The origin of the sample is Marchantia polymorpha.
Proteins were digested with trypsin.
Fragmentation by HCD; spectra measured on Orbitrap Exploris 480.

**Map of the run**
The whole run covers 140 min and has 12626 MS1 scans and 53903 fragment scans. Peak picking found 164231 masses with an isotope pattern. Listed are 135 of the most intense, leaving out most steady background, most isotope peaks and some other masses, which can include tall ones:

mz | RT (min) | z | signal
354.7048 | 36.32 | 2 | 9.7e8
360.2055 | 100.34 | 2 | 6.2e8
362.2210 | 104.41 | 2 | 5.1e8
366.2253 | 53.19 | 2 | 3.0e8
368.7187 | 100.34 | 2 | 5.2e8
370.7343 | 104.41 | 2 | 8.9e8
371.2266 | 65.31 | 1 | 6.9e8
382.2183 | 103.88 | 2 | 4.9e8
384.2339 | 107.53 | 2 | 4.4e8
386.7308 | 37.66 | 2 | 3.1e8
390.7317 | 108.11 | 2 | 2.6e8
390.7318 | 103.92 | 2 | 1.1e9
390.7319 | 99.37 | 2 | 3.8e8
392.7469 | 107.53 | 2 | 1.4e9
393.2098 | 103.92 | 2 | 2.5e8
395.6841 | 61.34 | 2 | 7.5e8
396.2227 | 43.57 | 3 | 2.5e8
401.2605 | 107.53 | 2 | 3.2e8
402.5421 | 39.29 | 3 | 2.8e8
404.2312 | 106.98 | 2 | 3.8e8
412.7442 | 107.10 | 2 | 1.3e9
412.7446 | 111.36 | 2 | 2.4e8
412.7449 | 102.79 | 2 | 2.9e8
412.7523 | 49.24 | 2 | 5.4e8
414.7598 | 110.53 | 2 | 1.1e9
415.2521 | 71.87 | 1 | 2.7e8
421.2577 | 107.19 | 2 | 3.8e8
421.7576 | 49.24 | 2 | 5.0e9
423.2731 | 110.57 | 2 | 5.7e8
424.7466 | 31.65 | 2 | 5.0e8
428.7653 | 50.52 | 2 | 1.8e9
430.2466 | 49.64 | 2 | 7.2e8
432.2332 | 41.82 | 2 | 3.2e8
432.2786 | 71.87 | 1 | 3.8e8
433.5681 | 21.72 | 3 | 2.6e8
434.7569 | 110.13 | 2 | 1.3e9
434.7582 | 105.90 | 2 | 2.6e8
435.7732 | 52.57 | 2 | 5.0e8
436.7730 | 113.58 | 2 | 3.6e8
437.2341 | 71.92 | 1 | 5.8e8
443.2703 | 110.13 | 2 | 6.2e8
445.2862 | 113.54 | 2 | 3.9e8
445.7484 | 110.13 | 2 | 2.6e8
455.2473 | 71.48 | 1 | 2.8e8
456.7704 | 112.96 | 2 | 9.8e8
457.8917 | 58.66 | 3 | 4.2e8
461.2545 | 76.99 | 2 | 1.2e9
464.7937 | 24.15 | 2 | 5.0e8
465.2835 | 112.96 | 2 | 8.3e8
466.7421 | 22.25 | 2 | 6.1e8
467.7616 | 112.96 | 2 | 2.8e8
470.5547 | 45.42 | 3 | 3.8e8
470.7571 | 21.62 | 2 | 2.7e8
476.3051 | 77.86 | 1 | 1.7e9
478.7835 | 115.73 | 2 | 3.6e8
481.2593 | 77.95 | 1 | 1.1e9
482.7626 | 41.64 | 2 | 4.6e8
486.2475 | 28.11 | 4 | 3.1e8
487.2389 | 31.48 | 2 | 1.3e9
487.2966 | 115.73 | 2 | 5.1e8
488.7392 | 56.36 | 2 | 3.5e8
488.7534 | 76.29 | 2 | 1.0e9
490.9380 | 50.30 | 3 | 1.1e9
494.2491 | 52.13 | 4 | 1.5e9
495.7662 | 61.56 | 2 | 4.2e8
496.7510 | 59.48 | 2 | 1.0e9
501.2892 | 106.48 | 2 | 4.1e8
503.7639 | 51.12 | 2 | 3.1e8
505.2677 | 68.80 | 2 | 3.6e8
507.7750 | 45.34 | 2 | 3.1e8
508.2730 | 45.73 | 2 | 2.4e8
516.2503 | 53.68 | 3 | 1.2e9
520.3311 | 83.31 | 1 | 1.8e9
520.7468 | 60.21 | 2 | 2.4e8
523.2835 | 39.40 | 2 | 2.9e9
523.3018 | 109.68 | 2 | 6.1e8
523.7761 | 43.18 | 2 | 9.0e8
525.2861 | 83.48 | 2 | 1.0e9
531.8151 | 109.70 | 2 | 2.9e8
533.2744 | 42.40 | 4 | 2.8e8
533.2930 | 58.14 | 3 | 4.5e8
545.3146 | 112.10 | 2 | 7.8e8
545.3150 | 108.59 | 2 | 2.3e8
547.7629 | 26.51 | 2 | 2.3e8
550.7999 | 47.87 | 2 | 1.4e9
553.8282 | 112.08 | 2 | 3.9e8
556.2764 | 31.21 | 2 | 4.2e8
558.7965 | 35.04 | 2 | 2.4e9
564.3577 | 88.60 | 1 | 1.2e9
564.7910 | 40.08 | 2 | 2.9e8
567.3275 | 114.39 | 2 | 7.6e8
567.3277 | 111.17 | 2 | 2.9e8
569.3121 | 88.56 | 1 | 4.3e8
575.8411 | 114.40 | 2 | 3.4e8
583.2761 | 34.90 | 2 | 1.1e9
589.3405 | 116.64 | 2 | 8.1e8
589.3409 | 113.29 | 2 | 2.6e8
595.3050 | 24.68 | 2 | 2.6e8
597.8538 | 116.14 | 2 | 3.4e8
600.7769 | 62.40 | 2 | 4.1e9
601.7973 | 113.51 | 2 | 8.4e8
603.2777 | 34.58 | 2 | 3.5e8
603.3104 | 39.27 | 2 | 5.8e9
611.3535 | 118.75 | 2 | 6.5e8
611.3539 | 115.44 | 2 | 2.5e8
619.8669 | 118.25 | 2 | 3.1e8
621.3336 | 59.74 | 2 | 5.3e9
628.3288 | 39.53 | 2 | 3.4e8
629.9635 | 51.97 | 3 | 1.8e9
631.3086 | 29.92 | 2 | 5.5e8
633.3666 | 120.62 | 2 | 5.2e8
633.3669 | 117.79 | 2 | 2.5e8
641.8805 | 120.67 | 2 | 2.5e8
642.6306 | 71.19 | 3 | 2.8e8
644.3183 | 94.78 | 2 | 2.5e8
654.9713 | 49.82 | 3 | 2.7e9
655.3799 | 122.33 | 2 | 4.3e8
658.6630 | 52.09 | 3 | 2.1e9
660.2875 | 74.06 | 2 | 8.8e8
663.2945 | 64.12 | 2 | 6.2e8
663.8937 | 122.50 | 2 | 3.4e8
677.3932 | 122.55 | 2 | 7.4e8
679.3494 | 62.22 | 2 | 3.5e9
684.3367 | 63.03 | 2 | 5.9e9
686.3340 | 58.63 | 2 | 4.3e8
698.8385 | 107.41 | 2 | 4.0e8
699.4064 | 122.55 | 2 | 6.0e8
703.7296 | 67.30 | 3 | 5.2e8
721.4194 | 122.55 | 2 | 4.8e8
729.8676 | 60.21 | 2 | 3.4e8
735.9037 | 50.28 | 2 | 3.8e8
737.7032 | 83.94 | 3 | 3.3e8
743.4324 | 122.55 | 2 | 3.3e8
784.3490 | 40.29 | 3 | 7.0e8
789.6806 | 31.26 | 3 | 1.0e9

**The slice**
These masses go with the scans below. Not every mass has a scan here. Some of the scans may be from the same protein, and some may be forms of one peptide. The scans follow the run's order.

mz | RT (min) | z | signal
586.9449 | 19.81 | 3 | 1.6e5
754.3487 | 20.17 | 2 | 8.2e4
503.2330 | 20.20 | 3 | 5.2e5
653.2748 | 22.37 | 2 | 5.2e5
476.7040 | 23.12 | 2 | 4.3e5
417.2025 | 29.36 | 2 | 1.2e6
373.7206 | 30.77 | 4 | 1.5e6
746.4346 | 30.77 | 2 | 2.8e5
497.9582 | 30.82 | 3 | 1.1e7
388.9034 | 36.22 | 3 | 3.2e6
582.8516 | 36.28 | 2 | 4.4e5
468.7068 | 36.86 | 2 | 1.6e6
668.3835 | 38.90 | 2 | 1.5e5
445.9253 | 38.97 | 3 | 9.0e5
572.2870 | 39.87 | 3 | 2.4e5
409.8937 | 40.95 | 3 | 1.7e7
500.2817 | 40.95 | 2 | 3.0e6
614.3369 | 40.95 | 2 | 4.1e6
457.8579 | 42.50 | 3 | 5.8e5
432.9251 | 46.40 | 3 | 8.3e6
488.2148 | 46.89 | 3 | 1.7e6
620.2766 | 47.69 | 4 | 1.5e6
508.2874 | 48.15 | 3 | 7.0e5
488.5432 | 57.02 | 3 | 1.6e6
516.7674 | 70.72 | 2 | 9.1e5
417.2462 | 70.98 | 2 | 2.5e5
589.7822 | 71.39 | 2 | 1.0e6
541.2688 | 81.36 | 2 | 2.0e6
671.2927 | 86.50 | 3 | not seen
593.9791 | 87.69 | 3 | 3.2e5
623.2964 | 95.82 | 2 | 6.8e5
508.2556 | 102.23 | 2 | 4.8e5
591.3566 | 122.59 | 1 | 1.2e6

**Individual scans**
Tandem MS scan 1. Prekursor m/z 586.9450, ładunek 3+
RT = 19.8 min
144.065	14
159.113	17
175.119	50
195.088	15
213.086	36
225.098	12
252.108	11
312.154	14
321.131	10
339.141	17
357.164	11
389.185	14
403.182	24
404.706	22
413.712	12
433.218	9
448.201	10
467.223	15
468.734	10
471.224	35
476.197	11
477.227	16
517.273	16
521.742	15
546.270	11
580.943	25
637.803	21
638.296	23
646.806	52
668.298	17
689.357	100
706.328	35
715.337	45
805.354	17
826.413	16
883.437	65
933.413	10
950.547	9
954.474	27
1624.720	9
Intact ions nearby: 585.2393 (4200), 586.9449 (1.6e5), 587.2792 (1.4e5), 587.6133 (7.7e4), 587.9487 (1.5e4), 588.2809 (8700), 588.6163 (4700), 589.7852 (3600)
Call: (+42.01)-TSVHSNHAGHTAINDR
Confidence in the match: very strong
Interpreted peaks:
b1 144.065
y1 175.119
GH internal 195.088
b2-H2O 213.086
HS internal 225.098
NH internal 252.108
b3-H2O 312.154
HSN-H2O internal 321.131
HSN internal 339.141
b7 2+ 403.182
y7-H2O 2+ 404.706
y7 2+ 413.712
y8-H2O 2+ 433.218
b4 467.223
y9-H2O 2+ 468.734
HSNH internal 476.197
y13 3+ 477.227
y4 517.273
y10 2+ 546.270
prec-H2O 3+ 580.943
y12-H2O 2+ 637.803
y12-NH3 2+ 638.296
y12 2+ 646.806
b6 668.298
y6 689.357
y13-H2O 2+ 706.328
y13 2+ 715.337
b7 805.354
y7 826.413
y8 883.437
b9 933.413
y9 954.474

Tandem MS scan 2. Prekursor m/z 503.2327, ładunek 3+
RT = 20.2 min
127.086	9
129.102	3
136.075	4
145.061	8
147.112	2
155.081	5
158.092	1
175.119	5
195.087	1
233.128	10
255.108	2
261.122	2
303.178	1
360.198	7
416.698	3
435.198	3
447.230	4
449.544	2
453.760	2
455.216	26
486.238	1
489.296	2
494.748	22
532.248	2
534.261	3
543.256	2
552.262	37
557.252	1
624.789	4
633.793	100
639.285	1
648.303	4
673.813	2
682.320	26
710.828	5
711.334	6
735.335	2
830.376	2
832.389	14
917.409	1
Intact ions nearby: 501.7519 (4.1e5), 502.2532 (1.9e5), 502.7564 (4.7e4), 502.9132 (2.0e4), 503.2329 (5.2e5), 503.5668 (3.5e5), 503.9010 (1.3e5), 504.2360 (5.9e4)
Call: SGPYDRPSGGSSGGAR
Confidence in the match: very strong
Interpreted peaks:
GP-CO internal 127.086
imm Y 136.075
b2 145.061
GP internal 155.081
y1-NH3 158.092
y1 175.119
PY-CO internal 233.128
PY internal 261.122
y3 303.178
y4 360.198
y10 2+ 416.698
YDR internal 435.198
y5 447.230
y14 3+ 455.216
y11-NH3 2+ 486.238
y11 2+ 494.748
PYDR internal 532.248
y6 534.261
y12-H2O 2+ 543.256
y12 2+ 552.262
y13-H2O 2+ 624.789
y13 2+ 633.793
y8 648.303
y14-NH3 2+ 673.813
y14 2+ 682.320
y15 2+ 710.828
y15 2+ 13C 711.334
y9 735.335
y10 832.389
b9 917.409

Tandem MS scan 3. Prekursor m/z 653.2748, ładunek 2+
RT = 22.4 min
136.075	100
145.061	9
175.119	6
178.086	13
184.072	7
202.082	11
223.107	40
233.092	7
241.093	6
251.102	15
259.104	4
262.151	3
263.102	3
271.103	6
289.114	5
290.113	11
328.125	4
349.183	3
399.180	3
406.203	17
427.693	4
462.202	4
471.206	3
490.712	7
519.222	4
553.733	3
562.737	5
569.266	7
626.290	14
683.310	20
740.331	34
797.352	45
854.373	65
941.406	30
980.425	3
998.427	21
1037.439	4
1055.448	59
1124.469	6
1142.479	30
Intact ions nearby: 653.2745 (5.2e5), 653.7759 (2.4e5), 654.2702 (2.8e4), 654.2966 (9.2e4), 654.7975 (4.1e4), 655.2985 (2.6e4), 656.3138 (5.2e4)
Call: YSGGSGGGGGYGSSR
Confidence in the match: very strong
Interpreted peaks:
imm Y 136.075
SG internal 145.061
y1 175.119
SGG-H2O internal 184.072
SGG internal 202.082
a2 223.107
b2-H2O 233.092
b2 251.102
GGSG internal 259.104
y2 262.151
SGGS internal 289.114
b3-H2O 290.113
y3 349.183
y9 2+ 399.180
y4 406.203
y10 2+ 427.693
y11-H2O 2+ 462.202
y11 2+ 471.206
y12-H2O 2+ 490.712
y13-H2O 2+ 519.222
y14-H2O 2+ 562.737
y5 569.266
y6 626.290
y7 683.310
y8 740.331
y9 797.352
y10 854.373
y11 941.406
y12-H2O 980.425
y12 998.427
y13-H2O 1037.439
y13 1055.448
y14-H2O 1124.469
y14 1142.479

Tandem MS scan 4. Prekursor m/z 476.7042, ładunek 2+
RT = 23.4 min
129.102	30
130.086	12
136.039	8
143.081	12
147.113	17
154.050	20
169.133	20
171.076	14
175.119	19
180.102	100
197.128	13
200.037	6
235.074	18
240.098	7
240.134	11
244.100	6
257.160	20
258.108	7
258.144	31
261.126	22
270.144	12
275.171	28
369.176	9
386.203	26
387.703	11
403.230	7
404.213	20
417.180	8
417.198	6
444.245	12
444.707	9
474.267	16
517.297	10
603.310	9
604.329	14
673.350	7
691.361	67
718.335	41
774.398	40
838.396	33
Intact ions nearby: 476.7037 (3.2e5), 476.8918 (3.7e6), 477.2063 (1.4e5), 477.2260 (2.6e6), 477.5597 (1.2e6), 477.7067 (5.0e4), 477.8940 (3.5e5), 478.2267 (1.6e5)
Call: SM(+15.99)DEAIDR
Confidence in the match: very strong
Interpreted peaks:
b2-CH4SO 171.076
y1 175.119
b2 235.074
y3-NH3 386.203
y3 403.230
prec-CH4SO 2+ 444.707
y4 474.267
y5 603.310
y6 718.335
Further peaks fit a co-eluting peptide: IM(+15.99)SSIEQK, charge 2, m/z 476.24; its peaks: y1 147.113, b2 261.126, y2 275.171, y3 404.213, y4 517.297, y5 604.329, y6 691.361, y7 838.396

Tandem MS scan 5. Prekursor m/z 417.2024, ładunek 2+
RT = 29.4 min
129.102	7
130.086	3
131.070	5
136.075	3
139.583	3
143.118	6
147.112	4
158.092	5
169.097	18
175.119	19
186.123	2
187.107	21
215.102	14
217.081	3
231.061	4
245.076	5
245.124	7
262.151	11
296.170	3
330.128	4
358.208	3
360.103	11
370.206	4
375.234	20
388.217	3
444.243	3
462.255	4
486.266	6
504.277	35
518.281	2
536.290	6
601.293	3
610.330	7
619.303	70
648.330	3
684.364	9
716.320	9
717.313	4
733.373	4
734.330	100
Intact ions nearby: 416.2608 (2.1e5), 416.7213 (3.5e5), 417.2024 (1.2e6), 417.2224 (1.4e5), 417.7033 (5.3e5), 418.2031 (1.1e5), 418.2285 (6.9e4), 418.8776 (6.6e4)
Call: VDDELSR
Confidence in the match: very strong
Interpreted peaks:
y1-NH3 158.092
y1 175.119
a2 187.107
b2 215.102
DE-CO internal 217.081
DD internal 231.061
DE internal 245.076
y2-NH3 245.124
y2 262.151
b3 330.128
y3-NH3 358.208
DDE internal 360.103
y3 375.234
y4-H2O 486.266
y4 504.277
y5-H2O 601.293
y5 619.303
y6-H2O 716.320
y6 734.330

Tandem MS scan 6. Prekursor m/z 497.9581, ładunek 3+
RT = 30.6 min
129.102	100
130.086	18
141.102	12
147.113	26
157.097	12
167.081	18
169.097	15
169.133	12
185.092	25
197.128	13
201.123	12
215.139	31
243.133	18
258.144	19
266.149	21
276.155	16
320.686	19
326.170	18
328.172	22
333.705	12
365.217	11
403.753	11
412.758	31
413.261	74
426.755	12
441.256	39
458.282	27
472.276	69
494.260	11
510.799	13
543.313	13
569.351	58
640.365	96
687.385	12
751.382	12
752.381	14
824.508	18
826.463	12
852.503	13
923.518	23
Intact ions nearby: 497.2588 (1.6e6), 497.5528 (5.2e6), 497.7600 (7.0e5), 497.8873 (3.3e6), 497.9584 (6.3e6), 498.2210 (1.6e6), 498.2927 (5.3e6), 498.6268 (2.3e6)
Call: RGNIKPSVPAPVEK
Confidence in the match: very strong
Interpreted peaks:
y1-H2O 129.102
y1-NH3 130.086
PA-CO internal 141.102
y1 147.113
PS-CO internal 157.097
PS-H2O internal 167.081
PA internal 169.097
VP-CO internal 169.133
PS internal 185.092
VP internal 197.128
y2-H2O 258.144
PAP internal 266.149
y2 276.155
y6 2+ 320.686
PVE internal 326.170
b3 328.172
b6 2+ 333.705
VPAP internal 365.217
a4 413.261
b8 2+ 426.755
b4 441.256
y4 472.276
PAPVE internal 494.260
b10 2+ 510.799
y5 543.313
b5 569.351
y6 640.365
a8 824.508
y8 826.463
b8 852.503
y9 923.518

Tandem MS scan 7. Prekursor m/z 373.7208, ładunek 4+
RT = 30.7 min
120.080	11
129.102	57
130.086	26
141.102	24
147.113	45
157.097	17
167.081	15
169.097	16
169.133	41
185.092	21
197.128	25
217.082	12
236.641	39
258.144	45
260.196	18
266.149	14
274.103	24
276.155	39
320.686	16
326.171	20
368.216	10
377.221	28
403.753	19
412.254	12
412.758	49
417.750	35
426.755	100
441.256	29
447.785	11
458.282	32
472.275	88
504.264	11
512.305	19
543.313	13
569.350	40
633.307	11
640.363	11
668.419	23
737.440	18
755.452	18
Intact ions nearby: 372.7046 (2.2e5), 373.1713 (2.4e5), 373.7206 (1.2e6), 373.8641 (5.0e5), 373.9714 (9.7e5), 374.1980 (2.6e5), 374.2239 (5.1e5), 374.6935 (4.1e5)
The same neutral mass as scan 6, in a different charge state and at about the same time. The peaks in common include that scan's b5, b8 2+, y1, y2, y4, y5, y6 and y6 2+.
Call: RGNIKPSVPAPVEK
Confidence in the match: very strong
Interpreted peaks:
y1-H2O 129.102
y1-NH3 130.086
PA-CO internal 141.102
y1 147.113
PS-CO internal 157.097
PS-H2O internal 167.081
PA internal 169.097
VP-CO internal 169.133
PS internal 185.092
VP internal 197.128
y4 2+ 236.641
y2-H2O 258.144
PAP internal 266.149
y2 276.155
y6 2+ 320.686
PVE internal 326.171
b7-H2O 2+ 368.216
b7 2+ 377.221
KPSV internal 412.254
b8-H2O 2+ 417.750
b8 2+ 426.755
b4 441.256
y4 472.275
y5 543.313
b5 569.350
y6 640.363

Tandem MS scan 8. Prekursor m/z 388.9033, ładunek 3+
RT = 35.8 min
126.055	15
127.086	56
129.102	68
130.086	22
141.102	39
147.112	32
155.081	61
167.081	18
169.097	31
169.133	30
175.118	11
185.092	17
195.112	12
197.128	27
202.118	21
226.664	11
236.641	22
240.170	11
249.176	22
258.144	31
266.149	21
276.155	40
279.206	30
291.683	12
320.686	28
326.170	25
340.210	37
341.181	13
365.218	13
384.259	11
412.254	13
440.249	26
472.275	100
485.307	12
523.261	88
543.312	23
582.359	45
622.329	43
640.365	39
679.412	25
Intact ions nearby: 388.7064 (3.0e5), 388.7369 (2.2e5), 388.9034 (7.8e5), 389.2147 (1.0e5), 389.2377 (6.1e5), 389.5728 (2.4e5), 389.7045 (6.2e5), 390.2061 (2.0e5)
Against scan 6, the neutral mass is about 327.16 Da lighter. Recurring here: scan 6's y1, y2, y4, y5, y6 and y6 2+.
Call: IKPSVPAPVEK
Confidence in the match: very strong
Interpreted peaks:
y1-H2O 129.102
y1-NH3 130.086
y1 147.112
y4 2+ 236.641
y2-H2O 258.144
PAP internal 266.149
y2 276.155
y6 2+ 320.686
PVE internal 326.170
VPAP internal 365.218
KPSV internal 412.254
y4 472.275
y5 543.312
y6 640.365

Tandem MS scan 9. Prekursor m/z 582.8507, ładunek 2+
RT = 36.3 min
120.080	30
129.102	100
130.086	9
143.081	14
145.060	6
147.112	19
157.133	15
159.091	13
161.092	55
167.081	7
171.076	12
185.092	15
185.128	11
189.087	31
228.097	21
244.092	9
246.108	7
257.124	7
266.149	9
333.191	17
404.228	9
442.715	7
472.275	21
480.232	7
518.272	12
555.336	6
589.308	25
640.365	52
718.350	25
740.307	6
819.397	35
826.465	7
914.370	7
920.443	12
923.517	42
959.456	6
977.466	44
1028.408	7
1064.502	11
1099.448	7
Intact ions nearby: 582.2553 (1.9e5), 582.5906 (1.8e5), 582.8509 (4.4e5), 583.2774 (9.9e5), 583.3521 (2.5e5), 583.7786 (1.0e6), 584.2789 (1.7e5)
The same neutral mass as scan 8, at another charge. Recurring here: scan 8's y1, y4 and y6.
Call: IKPSVPAPVEK
Confidence in the match: very strong
Interpreted peaks:
y1-H2O 129.102
y1-NH3 130.086
y1 147.112
y4 472.275
y6 640.365
y8 826.465
y9 923.517

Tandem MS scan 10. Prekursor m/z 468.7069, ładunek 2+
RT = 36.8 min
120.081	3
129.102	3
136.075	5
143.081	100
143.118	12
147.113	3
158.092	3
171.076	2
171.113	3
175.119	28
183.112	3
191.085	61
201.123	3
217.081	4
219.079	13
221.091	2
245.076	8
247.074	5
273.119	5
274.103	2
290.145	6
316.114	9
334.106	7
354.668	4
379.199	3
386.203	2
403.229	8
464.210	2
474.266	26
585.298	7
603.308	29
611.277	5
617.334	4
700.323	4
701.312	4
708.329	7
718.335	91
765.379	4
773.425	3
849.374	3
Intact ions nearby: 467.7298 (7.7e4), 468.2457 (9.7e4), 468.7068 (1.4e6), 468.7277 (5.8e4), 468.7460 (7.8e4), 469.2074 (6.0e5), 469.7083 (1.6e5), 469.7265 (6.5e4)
Relative to scan 4, this peptide measures about 15.99 Da lighter. The peaks in common include that scan's y1, y3, y4, y5 and y6. Shifted by that mass: that scan's b2 to 219.079.
Call: SMDEAIDR
Confidence in the match: very strong
Interpreted peaks:
y1-NH3 158.092
y1 175.119
a2 191.085
DE-CO internal 217.081
b2 219.079
DE internal 245.076
MD internal 247.074
y2-NH3 273.119
y2 290.145
DEA internal 316.114
b3 334.106
y3-NH3 386.203
y3 403.229
y4 474.266
y5-H2O 585.298
y5 603.308
y6-H2O 700.323
y6-NH3 701.312
y6 718.335
y7 849.374

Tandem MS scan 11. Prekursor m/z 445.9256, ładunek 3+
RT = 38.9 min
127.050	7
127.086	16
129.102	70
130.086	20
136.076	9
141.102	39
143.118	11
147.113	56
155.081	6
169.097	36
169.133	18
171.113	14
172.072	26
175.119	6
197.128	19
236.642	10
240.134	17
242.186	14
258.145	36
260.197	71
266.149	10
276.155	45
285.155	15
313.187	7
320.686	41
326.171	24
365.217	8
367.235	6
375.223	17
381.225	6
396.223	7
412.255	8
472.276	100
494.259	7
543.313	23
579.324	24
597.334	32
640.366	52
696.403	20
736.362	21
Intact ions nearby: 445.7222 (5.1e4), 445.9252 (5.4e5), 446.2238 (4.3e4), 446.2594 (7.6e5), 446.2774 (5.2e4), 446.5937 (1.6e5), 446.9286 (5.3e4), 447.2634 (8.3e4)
Compared with scan 6, the neutral mass is about 156.10 Da lighter. The peaks in common include that scan's y1, y2, y4, y5, y6 and y6 2+. Moved by the same mass: scan 6's b3 to 172.072 (b2 here), b4 to 285.155 (b3 here), b8 to 696.403 (b7 here).
Call: GNIKPSVPAPVEK
Confidence in the match: very strong
Interpreted peaks:
y1-H2O 129.102
y1-NH3 130.086
PA-CO internal 141.102
y1 147.113
PA internal 169.097
VP-CO internal 169.133
b2 172.072
VP internal 197.128
y4 2+ 236.642
IK internal 242.186
y2-H2O 258.145
PAP internal 266.149
y2 276.155
b3 285.155
KPS internal 313.187
y6 2+ 320.686
PVE internal 326.171
VPAP internal 365.217
y3 375.223
b4-NH3 396.223
KPSV internal 412.255
y4 472.276
PAPVE internal 494.259
y5 543.313
b6-H2O 579.324
b6 597.334
y6 640.366
b7 696.403

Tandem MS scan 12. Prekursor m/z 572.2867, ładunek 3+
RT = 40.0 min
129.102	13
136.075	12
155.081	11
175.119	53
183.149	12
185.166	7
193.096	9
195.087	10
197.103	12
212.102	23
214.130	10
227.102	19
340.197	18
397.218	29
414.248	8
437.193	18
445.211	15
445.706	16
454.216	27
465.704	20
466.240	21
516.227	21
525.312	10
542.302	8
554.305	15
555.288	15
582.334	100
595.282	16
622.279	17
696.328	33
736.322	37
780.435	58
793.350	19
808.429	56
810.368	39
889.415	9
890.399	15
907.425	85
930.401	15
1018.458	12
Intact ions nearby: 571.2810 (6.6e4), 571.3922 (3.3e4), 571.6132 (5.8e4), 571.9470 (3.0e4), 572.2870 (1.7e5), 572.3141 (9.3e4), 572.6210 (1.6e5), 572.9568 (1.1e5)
Call: GRPITGPEPNTEQYR
Confidence in the match: very strong
Interpreted peaks:
imm Y 136.075
GP internal 155.081
y1 175.119
b2-NH3 197.103
PN internal 212.102
b2 214.130
PE internal 227.102
b7 2+ 340.197
y7-H2O 2+ 445.211
y7-NH3 2+ 445.706
y7 2+ 454.216
y3 466.240
b5 525.312
b6 582.334
y4 595.282
y5 696.328
a8 780.435
y6-NH3 793.350
b8 808.429
y6 810.368
y7-H2O 889.415
y7-NH3 890.399
y7 907.425
y8-H2O 1018.458

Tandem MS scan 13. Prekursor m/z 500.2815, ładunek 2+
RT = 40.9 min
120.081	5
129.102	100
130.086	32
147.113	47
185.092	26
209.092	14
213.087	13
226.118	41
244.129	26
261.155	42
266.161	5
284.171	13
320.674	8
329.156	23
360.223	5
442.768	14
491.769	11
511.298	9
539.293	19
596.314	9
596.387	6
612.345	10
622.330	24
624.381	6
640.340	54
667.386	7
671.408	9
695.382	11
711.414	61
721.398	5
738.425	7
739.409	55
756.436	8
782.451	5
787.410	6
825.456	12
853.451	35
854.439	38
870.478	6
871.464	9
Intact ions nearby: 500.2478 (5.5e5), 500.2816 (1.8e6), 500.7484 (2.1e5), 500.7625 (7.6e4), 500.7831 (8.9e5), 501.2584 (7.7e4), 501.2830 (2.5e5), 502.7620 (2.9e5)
Call: DGRPITVNK
Confidence in the match: very strong
Interpreted peaks:
y1-H2O 129.102
y1-NH3 130.086
y1 147.113
y2-NH3 244.129
y2 261.155
b6 2+ 320.674
b3 329.156
y3 360.223
y8 2+ 442.768
prec-NH3 2+ 491.769
a5 511.298
b5 539.293
a6 612.345
b6-H2O 622.330
b6 640.340
y6 671.408
a7 711.414
b7-H2O 721.398
b7 739.409
a8 825.456
b8 853.451

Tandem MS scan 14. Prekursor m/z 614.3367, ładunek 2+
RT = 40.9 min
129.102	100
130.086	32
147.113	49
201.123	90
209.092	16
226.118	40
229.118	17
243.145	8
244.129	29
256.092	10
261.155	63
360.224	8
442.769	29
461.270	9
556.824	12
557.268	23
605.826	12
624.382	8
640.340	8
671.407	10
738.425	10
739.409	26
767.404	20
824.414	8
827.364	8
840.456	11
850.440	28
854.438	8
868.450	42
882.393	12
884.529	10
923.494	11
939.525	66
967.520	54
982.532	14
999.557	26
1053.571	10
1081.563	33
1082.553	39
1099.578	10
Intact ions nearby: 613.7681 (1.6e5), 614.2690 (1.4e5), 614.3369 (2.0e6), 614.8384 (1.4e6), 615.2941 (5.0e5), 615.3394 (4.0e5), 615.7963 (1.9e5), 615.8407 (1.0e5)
Compared with scan 13, the neutral mass is about 228.11 Da heavier. The two peak together, so the shorter may have broken off the longer in the ion source. Shared peaks include scan 13's y1, y2, y3, y6 and y8 2+. Shifted by that mass: scan 13's b3 to 557.268 (b5 here), b5 to 767.404 (b7 here), b6 to 868.450 (b8 here), b7 to 967.520 (b9 here), b8 to 1081.563 (b10 here).
Call: DLDGRPITVNK
Confidence in the match: very strong
Interpreted peaks:
y1-H2O 129.102
y1-NH3 130.086
y1 147.113
a2 201.123
b2 229.118
y2-H2O 243.145
y2-NH3 244.129
y2 261.155
y3 360.224
y8 2+ 442.769
y4 461.270
y10 2+ 556.824
b5 557.268
prec-NH3 2+ 605.826
y6 671.407
a7 739.409
b7 767.404
a8 840.456
b8-H2O 850.440
b8 868.450
y8 884.529
a9 939.525
b9 967.520
y9-NH3 982.532
y9 999.557
a10 1053.571
b10 1081.563

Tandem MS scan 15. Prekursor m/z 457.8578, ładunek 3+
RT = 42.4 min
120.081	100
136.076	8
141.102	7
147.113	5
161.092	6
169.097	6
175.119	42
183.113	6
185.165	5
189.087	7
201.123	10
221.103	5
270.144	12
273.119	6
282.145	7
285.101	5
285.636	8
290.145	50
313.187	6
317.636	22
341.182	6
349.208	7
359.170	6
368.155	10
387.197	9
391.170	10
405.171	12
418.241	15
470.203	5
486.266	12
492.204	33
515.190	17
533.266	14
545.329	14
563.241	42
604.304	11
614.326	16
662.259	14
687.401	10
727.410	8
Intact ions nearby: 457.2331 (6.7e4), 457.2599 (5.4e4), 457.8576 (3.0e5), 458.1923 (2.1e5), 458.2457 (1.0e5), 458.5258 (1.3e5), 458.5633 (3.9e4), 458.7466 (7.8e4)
Call: TEHM(+15.99)FFASDDR
Confidence in the match: very strong
Interpreted peaks:
imm F 120.081
y1 175.119
y2-NH3 273.119
HM(+15.99) internal 285.101
y2 290.145
b3 368.155
y3 405.171
y4 492.204
b4 515.190
y5 563.241
b5 662.259

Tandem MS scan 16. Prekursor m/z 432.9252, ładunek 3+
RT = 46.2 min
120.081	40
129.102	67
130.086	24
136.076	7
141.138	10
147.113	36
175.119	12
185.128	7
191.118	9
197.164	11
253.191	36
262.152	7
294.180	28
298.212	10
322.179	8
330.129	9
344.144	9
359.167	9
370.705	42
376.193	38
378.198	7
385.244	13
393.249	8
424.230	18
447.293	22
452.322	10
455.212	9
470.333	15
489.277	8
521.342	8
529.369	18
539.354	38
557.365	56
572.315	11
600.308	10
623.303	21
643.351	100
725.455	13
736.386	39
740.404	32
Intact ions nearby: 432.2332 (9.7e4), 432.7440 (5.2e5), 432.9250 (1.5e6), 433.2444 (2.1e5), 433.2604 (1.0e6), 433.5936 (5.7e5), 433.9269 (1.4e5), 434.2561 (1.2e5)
Call: KKWEPAPISLK
Confidence in the match: weak
Interpreted peaks:
b2 2+ 129.102
y1-NH3 130.086
y1 147.113
b6 2+ 370.705
y5-H2O 539.354
y5 557.365
b4 572.315
y7 725.455
b6 740.404

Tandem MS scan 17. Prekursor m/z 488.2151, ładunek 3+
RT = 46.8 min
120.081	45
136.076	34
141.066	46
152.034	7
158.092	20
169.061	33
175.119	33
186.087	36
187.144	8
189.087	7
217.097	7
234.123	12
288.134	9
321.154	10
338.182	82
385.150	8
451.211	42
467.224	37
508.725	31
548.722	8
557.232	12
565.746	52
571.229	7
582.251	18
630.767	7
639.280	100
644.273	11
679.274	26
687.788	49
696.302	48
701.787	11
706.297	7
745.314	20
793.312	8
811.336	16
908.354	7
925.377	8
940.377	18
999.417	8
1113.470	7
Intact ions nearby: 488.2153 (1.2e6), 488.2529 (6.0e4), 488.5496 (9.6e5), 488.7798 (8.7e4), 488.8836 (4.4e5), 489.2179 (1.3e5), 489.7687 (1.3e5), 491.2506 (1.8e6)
Call: ANFNDRYDEYR
Confidence in the match: very strong
Interpreted peaks:
imm F 120.081
imm Y 136.076
a2 158.092
b2-NH3 169.061
y1 175.119
b2 186.087
y2-NH3 321.154
y2 338.182
y6 2+ 451.211
y3 467.224
y7 2+ 508.725
y8-NH3 2+ 557.232
y8 2+ 565.746
y4 582.251
y9-NH3 2+ 630.767
y9 2+ 639.280
y10-NH3 2+ 687.788
y10 2+ 696.302
y5 745.314
y7-NH3 999.417

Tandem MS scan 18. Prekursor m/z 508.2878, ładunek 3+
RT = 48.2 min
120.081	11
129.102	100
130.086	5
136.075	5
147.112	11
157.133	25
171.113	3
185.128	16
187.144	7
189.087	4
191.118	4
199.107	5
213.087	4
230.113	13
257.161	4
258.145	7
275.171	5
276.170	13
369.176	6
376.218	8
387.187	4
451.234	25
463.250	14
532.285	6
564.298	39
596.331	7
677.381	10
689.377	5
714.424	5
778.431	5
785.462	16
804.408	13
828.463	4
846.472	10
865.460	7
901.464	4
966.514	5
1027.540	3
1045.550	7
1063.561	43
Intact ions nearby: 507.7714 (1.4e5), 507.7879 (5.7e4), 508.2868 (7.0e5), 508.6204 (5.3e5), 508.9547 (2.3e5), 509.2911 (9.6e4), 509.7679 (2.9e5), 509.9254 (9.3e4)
Call: IAFKPTSTITSTQK
Confidence in the match: very strong
Interpreted peaks:
imm F 120.081
y1-H2O 129.102
y1-NH3 130.086
y1 147.112
a2 157.133
PT-CO internal 171.113
b2 185.128
TS internal 189.087
PT internal 199.107
TQ internal 230.113
y2-H2O 257.161
y2-NH3 258.145
y2 275.171
FK internal 276.170
y3 376.218
PTST internal 387.187
y4 463.250
y10 2+ 532.285
y5 564.298
y11 2+ 596.331
y6 677.381
y7 778.431
b8-H2O 828.463
b8 846.472
y8 865.460
y9 966.514
y10-H2O 1045.550
y10 1063.561

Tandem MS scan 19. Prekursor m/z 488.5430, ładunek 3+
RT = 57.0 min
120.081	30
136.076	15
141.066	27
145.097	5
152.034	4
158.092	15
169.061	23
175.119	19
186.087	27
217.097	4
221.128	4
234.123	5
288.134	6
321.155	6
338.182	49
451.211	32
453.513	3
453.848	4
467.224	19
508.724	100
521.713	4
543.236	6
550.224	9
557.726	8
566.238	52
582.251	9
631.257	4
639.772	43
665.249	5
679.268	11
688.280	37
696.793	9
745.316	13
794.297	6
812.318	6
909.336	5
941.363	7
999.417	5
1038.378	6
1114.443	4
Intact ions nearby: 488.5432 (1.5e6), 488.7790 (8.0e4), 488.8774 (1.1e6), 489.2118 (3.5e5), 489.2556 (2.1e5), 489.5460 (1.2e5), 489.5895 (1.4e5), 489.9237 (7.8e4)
Against scan 17, the neutral mass is about 0.98 Da heavier. Shared peaks include scan 17's b2, y1, y2, y3, y4, y5, y6 2+ and y7 2+. Shifted by that mass, divided by the ion's charge: scan 17's y8 2+ to 566.238, y9 2+ to 639.772, y10 2+ to 696.793.
Call: ANFN(+0.98)DRYDEYR
Confidence in the match: very strong
Interpreted peaks:
imm F 120.081
imm Y 136.076
a2 158.092
b2-NH3 169.061
y1 175.119
b2 186.087
y2-NH3 321.155
y2 338.182
y6 2+ 451.211
y3 467.224
y7 2+ 508.724
N(+0.98)DRY internal 550.224
y8-NH3 2+ 557.726
y8 2+ 566.238
y4 582.251
y9-NH3 2+ 631.257
y9 2+ 639.772
y10-NH3 2+ 688.280
y10 2+ 696.793
y5 745.316
y7-NH3 999.417
y8-NH3 1114.443

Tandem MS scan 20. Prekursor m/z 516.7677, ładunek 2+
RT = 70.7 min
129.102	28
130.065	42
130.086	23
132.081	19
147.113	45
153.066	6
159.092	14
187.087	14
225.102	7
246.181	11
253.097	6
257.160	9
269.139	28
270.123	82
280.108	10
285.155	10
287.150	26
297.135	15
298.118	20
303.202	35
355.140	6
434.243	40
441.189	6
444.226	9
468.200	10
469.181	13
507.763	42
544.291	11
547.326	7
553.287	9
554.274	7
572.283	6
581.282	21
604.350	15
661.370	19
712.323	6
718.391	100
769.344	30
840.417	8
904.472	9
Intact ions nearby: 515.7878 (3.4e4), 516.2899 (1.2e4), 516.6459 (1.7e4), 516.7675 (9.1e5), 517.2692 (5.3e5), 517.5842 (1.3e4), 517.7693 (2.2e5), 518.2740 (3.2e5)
Call: QWGGGIMGVK
Confidence in the match: very strong
Interpreted peaks:
y1-H2O 129.102
y1-NH3 130.086
y1 147.113
imm W 159.092
y2 246.181
GGGI internal 285.155
a2 287.150
b2-H2O 297.135
b2-NH3 298.118
y3 303.202
b3-NH3 355.140
y4 434.243
y9-NH3 2+ 444.226
b5-H2O 468.200
b5-NH3 469.181
prec-H2O 2+ 507.763
y5 547.326
b6-H2O 581.282
y6 604.350
y7 661.370
b7-H2O 712.323
y8 718.391
b8-H2O 769.344
y9 904.472

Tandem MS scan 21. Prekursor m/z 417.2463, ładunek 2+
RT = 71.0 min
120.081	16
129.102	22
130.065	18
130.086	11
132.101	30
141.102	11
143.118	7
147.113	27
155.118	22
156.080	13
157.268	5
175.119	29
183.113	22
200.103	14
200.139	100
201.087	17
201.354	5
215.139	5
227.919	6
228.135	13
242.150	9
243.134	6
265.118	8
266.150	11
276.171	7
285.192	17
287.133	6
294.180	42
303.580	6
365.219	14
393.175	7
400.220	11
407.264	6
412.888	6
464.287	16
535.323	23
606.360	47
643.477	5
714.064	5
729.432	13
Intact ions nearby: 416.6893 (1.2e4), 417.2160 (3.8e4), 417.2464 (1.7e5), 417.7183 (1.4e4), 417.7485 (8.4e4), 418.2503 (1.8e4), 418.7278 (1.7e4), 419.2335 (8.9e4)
Call: NLAAGLFK
Confidence in the match: very strong
Interpreted peaks:
imm F 120.081
y1-H2O 129.102
y1-NH3 130.086
y1 147.113
AAG internal 200.103
a2 200.139
b2 228.135
AGL internal 242.150
y2-H2O 276.171
y2 294.180
y3 407.264
y4 464.287
y5 535.323
y6 606.360

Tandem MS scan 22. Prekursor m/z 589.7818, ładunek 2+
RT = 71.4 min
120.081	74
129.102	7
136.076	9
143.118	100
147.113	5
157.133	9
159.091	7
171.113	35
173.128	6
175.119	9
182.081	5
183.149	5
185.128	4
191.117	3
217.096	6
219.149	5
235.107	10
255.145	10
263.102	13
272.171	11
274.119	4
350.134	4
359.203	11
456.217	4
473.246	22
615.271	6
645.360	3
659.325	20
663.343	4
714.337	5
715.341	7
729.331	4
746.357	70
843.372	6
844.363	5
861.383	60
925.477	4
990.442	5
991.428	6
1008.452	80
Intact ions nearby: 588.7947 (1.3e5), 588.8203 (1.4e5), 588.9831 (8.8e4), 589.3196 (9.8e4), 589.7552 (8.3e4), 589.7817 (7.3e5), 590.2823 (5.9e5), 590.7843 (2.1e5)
Call: AVFDSWNSPR
Confidence in the match: very strong
Interpreted peaks:
imm F 120.081
a2 143.118
imm W 159.091
b2 171.113
y1 175.119
FD-CO internal 235.107
y2-NH3 255.145
FD internal 263.102
y2 272.171
SW internal 274.119
FDS internal 350.134
y3 359.203
y4-NH3 456.217
y4 473.246
y5 659.325
y6-NH3 729.331
y6 746.357
y7-H2O 843.372
y7-NH3 844.363
y7 861.383
y8-H2O 990.442
y8-NH3 991.428
y8 1008.452

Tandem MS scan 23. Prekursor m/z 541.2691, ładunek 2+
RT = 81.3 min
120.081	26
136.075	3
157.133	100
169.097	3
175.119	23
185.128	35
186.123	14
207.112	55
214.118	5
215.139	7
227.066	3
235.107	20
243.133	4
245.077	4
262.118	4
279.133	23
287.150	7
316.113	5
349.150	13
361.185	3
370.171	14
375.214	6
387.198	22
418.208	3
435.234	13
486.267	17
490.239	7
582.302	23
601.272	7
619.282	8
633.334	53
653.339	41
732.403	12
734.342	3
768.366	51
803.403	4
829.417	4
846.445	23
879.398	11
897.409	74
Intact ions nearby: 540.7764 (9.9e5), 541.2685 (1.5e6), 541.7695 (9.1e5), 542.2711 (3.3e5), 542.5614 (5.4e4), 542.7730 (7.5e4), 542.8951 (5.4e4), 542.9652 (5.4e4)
Call: ALEDAFRPY
Confidence in the match: very strong
Interpreted peaks:
imm F 120.081
imm Y 136.075
a2 157.133
b2 185.128
LE-CO internal 215.139
ED-H2O internal 227.066
LE internal 243.133
ED internal 245.077
y2 279.133
EDA internal 316.113
AFR internal 375.214
y3-NH3 418.208
y3 435.234
DAFR internal 490.239
y4 582.302
y5 653.339
y6 768.366
b7 803.403
y7-H2O 879.398
y7 897.409

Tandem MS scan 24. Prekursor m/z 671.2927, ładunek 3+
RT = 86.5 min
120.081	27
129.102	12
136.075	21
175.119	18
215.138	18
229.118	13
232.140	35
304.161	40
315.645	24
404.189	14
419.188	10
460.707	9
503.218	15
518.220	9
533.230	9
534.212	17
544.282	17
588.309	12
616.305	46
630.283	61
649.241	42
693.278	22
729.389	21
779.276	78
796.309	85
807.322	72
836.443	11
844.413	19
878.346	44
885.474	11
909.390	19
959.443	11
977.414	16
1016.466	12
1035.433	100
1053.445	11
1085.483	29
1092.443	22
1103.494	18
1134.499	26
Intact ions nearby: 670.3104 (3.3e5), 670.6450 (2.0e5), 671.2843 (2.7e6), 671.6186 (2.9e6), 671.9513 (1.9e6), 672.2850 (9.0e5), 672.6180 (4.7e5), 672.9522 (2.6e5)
Call: SRGDSILDDGSLFDDDER
Confidence in the match: strong
Interpreted peaks:
imm F 120.081
y1 175.119
LD internal 229.118
y2 304.161
y3 419.188
b5 503.218
y9-H2O 2+ 518.220
y4 534.212
a6 588.309
b6 616.305
y5 649.241
b7 729.389
y6-NH3 779.276
y6 796.309
b8 844.413
y7 909.390
b9 959.443
b10 1016.466
y9-H2O 1035.433
y9 1053.445
b11-H2O 1085.483
b11 1103.494

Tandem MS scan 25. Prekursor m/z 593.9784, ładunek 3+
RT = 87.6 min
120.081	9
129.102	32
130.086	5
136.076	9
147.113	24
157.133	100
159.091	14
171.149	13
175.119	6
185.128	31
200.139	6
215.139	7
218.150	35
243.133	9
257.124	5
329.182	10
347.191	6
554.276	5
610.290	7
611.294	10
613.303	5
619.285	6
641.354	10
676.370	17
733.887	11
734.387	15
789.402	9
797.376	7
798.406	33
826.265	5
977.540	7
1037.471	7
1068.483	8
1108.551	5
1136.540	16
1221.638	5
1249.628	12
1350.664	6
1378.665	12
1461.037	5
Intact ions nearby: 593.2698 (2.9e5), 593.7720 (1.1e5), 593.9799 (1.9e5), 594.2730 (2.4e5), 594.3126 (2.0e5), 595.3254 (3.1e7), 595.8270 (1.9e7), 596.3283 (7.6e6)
Call: ALEDAFRPYGTVLEAK
Confidence in the match: very strong
Interpreted peaks:
imm F 120.081
y1-H2O 129.102
y1-NH3 130.086
imm Y 136.076
y1 147.113
a2 157.133
b2 185.128
y2-H2O 200.139
LE-CO internal 215.139
y2 218.150
LE internal 243.133
y3-H2O 329.182
y3 347.191
b11 2+ 611.294
y12 2+ 676.370
y13 2+ 733.887
y13 2+ 13C 734.387
y14-H2O 2+ 789.402
y14 2+ 798.406

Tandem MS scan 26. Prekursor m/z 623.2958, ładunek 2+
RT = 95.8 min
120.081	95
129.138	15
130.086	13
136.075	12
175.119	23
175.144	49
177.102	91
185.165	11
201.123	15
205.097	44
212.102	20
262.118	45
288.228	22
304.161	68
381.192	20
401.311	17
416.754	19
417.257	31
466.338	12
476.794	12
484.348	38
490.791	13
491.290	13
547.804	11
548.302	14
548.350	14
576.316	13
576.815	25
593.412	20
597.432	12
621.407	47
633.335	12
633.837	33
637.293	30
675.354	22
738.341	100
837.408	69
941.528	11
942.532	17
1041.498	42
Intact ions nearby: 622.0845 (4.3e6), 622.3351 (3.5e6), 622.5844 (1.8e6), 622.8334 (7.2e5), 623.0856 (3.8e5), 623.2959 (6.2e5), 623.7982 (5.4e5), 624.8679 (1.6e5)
Call: GFGFVTFADER
Confidence in the match: very strong
Interpreted peaks:
imm F 120.081
y1 175.119
a2 177.102
VT internal 201.123
b2 205.097
b3 262.118
y2 304.161
y5 637.293
y6 738.341
y7 837.408
y9 1041.498

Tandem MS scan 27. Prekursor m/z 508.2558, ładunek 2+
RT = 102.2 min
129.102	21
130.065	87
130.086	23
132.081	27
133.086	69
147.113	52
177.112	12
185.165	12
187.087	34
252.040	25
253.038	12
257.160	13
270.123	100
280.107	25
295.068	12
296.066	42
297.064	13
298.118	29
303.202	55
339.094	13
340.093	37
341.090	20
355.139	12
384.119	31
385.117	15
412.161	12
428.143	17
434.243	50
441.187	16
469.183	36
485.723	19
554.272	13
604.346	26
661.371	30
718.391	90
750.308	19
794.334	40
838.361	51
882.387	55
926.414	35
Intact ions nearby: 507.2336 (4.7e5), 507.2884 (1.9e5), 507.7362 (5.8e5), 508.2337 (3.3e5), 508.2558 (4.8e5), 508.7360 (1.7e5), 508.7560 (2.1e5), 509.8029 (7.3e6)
Compared with scan 20, the neutral mass is about 17.02 Da lighter. Recurring here: that scan's y1, y3, y4, y6, y7 and y8.
Call: (-17.03)-QWGGGIMGVK
Confidence in the match: very strong
Interpreted peaks:
y1-H2O 129.102
y1-NH3 130.086
y1 147.113
a2 270.123
b2-H2O 280.107
b2 298.118
y3 303.202
b3 355.139
b4 412.161
y4 434.243
a5 441.187
b5 469.183
y6 604.346
y7 661.371
y8 718.391

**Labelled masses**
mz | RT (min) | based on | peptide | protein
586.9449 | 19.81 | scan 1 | (+42.01)-TSVHSNHAGHTAINDR | t-SNARE coiled-coil homology domain-containing protein (A0AAF6BWV0)
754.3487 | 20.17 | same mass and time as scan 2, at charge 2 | SGPYDRPSGGSSGGAR | Uncharacterized protein (A0A176VMH6)
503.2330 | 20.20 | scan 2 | SGPYDRPSGGSSGGAR | Uncharacterized protein (A0A176VMH6)
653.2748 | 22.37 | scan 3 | YSGGSGGGGGYGSSR | Uncharacterized protein (A0A176VMH6)
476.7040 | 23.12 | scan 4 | SM(+15.99)DEAIDR | Uncharacterized protein (A0A176VMH6)
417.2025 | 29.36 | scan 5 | VDDELSR | t-SNARE coiled-coil homology domain-containing protein (A0AAF6BWV0)
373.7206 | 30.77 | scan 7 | RGNIKPSVPAPVEK | 60S ribosomal protein L7a (A0A176VW41)
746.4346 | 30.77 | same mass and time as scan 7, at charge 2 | RGNIKPSVPAPVEK | 60S ribosomal protein L7a (A0A176VW41)
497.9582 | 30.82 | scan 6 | RGNIKPSVPAPVEK | 60S ribosomal protein L7a (A0A176VW41)
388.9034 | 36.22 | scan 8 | IKPSVPAPVEK | 60S ribosomal protein L7a (A0A176VW41)
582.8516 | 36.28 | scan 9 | IKPSVPAPVEK | 60S ribosomal protein L7a (A0A176VW41)
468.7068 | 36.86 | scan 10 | SMDEAIDR | Uncharacterized protein (A0A176VMH6)
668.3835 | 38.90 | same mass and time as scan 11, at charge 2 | GNIKPSVPAPVEK | 60S ribosomal protein L7a (A0A176VW41)
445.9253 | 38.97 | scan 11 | GNIKPSVPAPVEK | 60S ribosomal protein L7a (A0A176VW41)
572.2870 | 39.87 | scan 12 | GRPITGPEPNTEQYR | t-SNARE coiled-coil homology domain-containing protein (A0AAF6BWV0)
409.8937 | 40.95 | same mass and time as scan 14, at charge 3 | DLDGRPITVNK | Uncharacterized protein (A0A176VMH6)
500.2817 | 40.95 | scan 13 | DGRPITVNK | Uncharacterized protein (A0A176VMH6)
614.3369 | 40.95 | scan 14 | DLDGRPITVNK | Uncharacterized protein (A0A176VMH6)
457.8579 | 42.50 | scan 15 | TEHM(+15.99)FFASDDR | pyruvate, phosphate dikinase (A0A176VEY9)
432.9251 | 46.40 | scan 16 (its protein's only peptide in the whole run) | KKWEPAPISLK (uncertain) | Uncharacterized protein (A0A176VV50), if the peptide is right (rests on one peptide)
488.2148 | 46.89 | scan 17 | ANFNDRYDEYR | 60S ribosomal protein L7a (A0A176VW41)
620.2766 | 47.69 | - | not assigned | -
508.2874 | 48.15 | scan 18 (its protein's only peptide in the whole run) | IAFKPTSTITSTQK | Chorismate synthase (A0A176WSY8) (rests on one peptide)
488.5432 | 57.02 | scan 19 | ANFN(+0.98)DRYDEYR | 60S ribosomal protein L7a (A0A176VW41)
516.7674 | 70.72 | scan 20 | QWGGGIMGVK | 60S ribosomal protein L7a (A0A176VW41)
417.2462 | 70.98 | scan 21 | NLAAGLFK | 60S ribosomal protein L7a (A0A176VW41)
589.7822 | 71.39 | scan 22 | AVFDSWNSPR | pyruvate, phosphate dikinase (A0A176VEY9)
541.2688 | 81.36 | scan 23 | ALEDAFRPY | Uncharacterized protein (A0A176VMH6)
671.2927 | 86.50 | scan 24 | SRGDSILDDGSLFDDDER | t-SNARE coiled-coil homology domain-containing protein (A0AAF6BWV0)
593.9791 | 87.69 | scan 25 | ALEDAFRPYGTVLEAK | Uncharacterized protein (A0A176VMH6)
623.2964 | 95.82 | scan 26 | GFGFVTFADER | Uncharacterized protein (A0A176VMH6)
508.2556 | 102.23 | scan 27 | (-17.03)-QWGGGIMGVK | 60S ribosomal protein L7a (A0A176VW41)
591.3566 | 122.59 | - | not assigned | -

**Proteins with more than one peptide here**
- Scans 1, 5, 12 and 24: 4 peptides of t-SNARE coiled-coil homology domain-containing protein (Mp_7g06700, A0AAF6BWV0). These scans cover residues 2-17, 132-149, 309-315 and 336-350 of its 455 residues.
- Scans 2, 3, 4, 10, 13, 14, 23, 25 and 26: 8 peptides of Uncharacterized protein (AXG93_1175s1590, A0A176VMH6). These scans cover residues 22-37, 93-111, 116-126, 205-219 and 282-297 of its 304 residues.
- Scans 6, 7, 8, 9, 11, 17, 19, 20, 21 and 27: 6 peptides of 60S ribosomal protein L7a (AXG93_4102s1060, A0A176VW41). These scans cover residues 5-18, 88-95, 214-224 and 226-235 of its 256 residues.
- Scans 15 and 22: 2 peptides of pyruvate, phosphate dikinase (AXG93_4273s1040, A0A176VEY9). These scans cover residues 426-435 and 778-788 of its 1090 residues.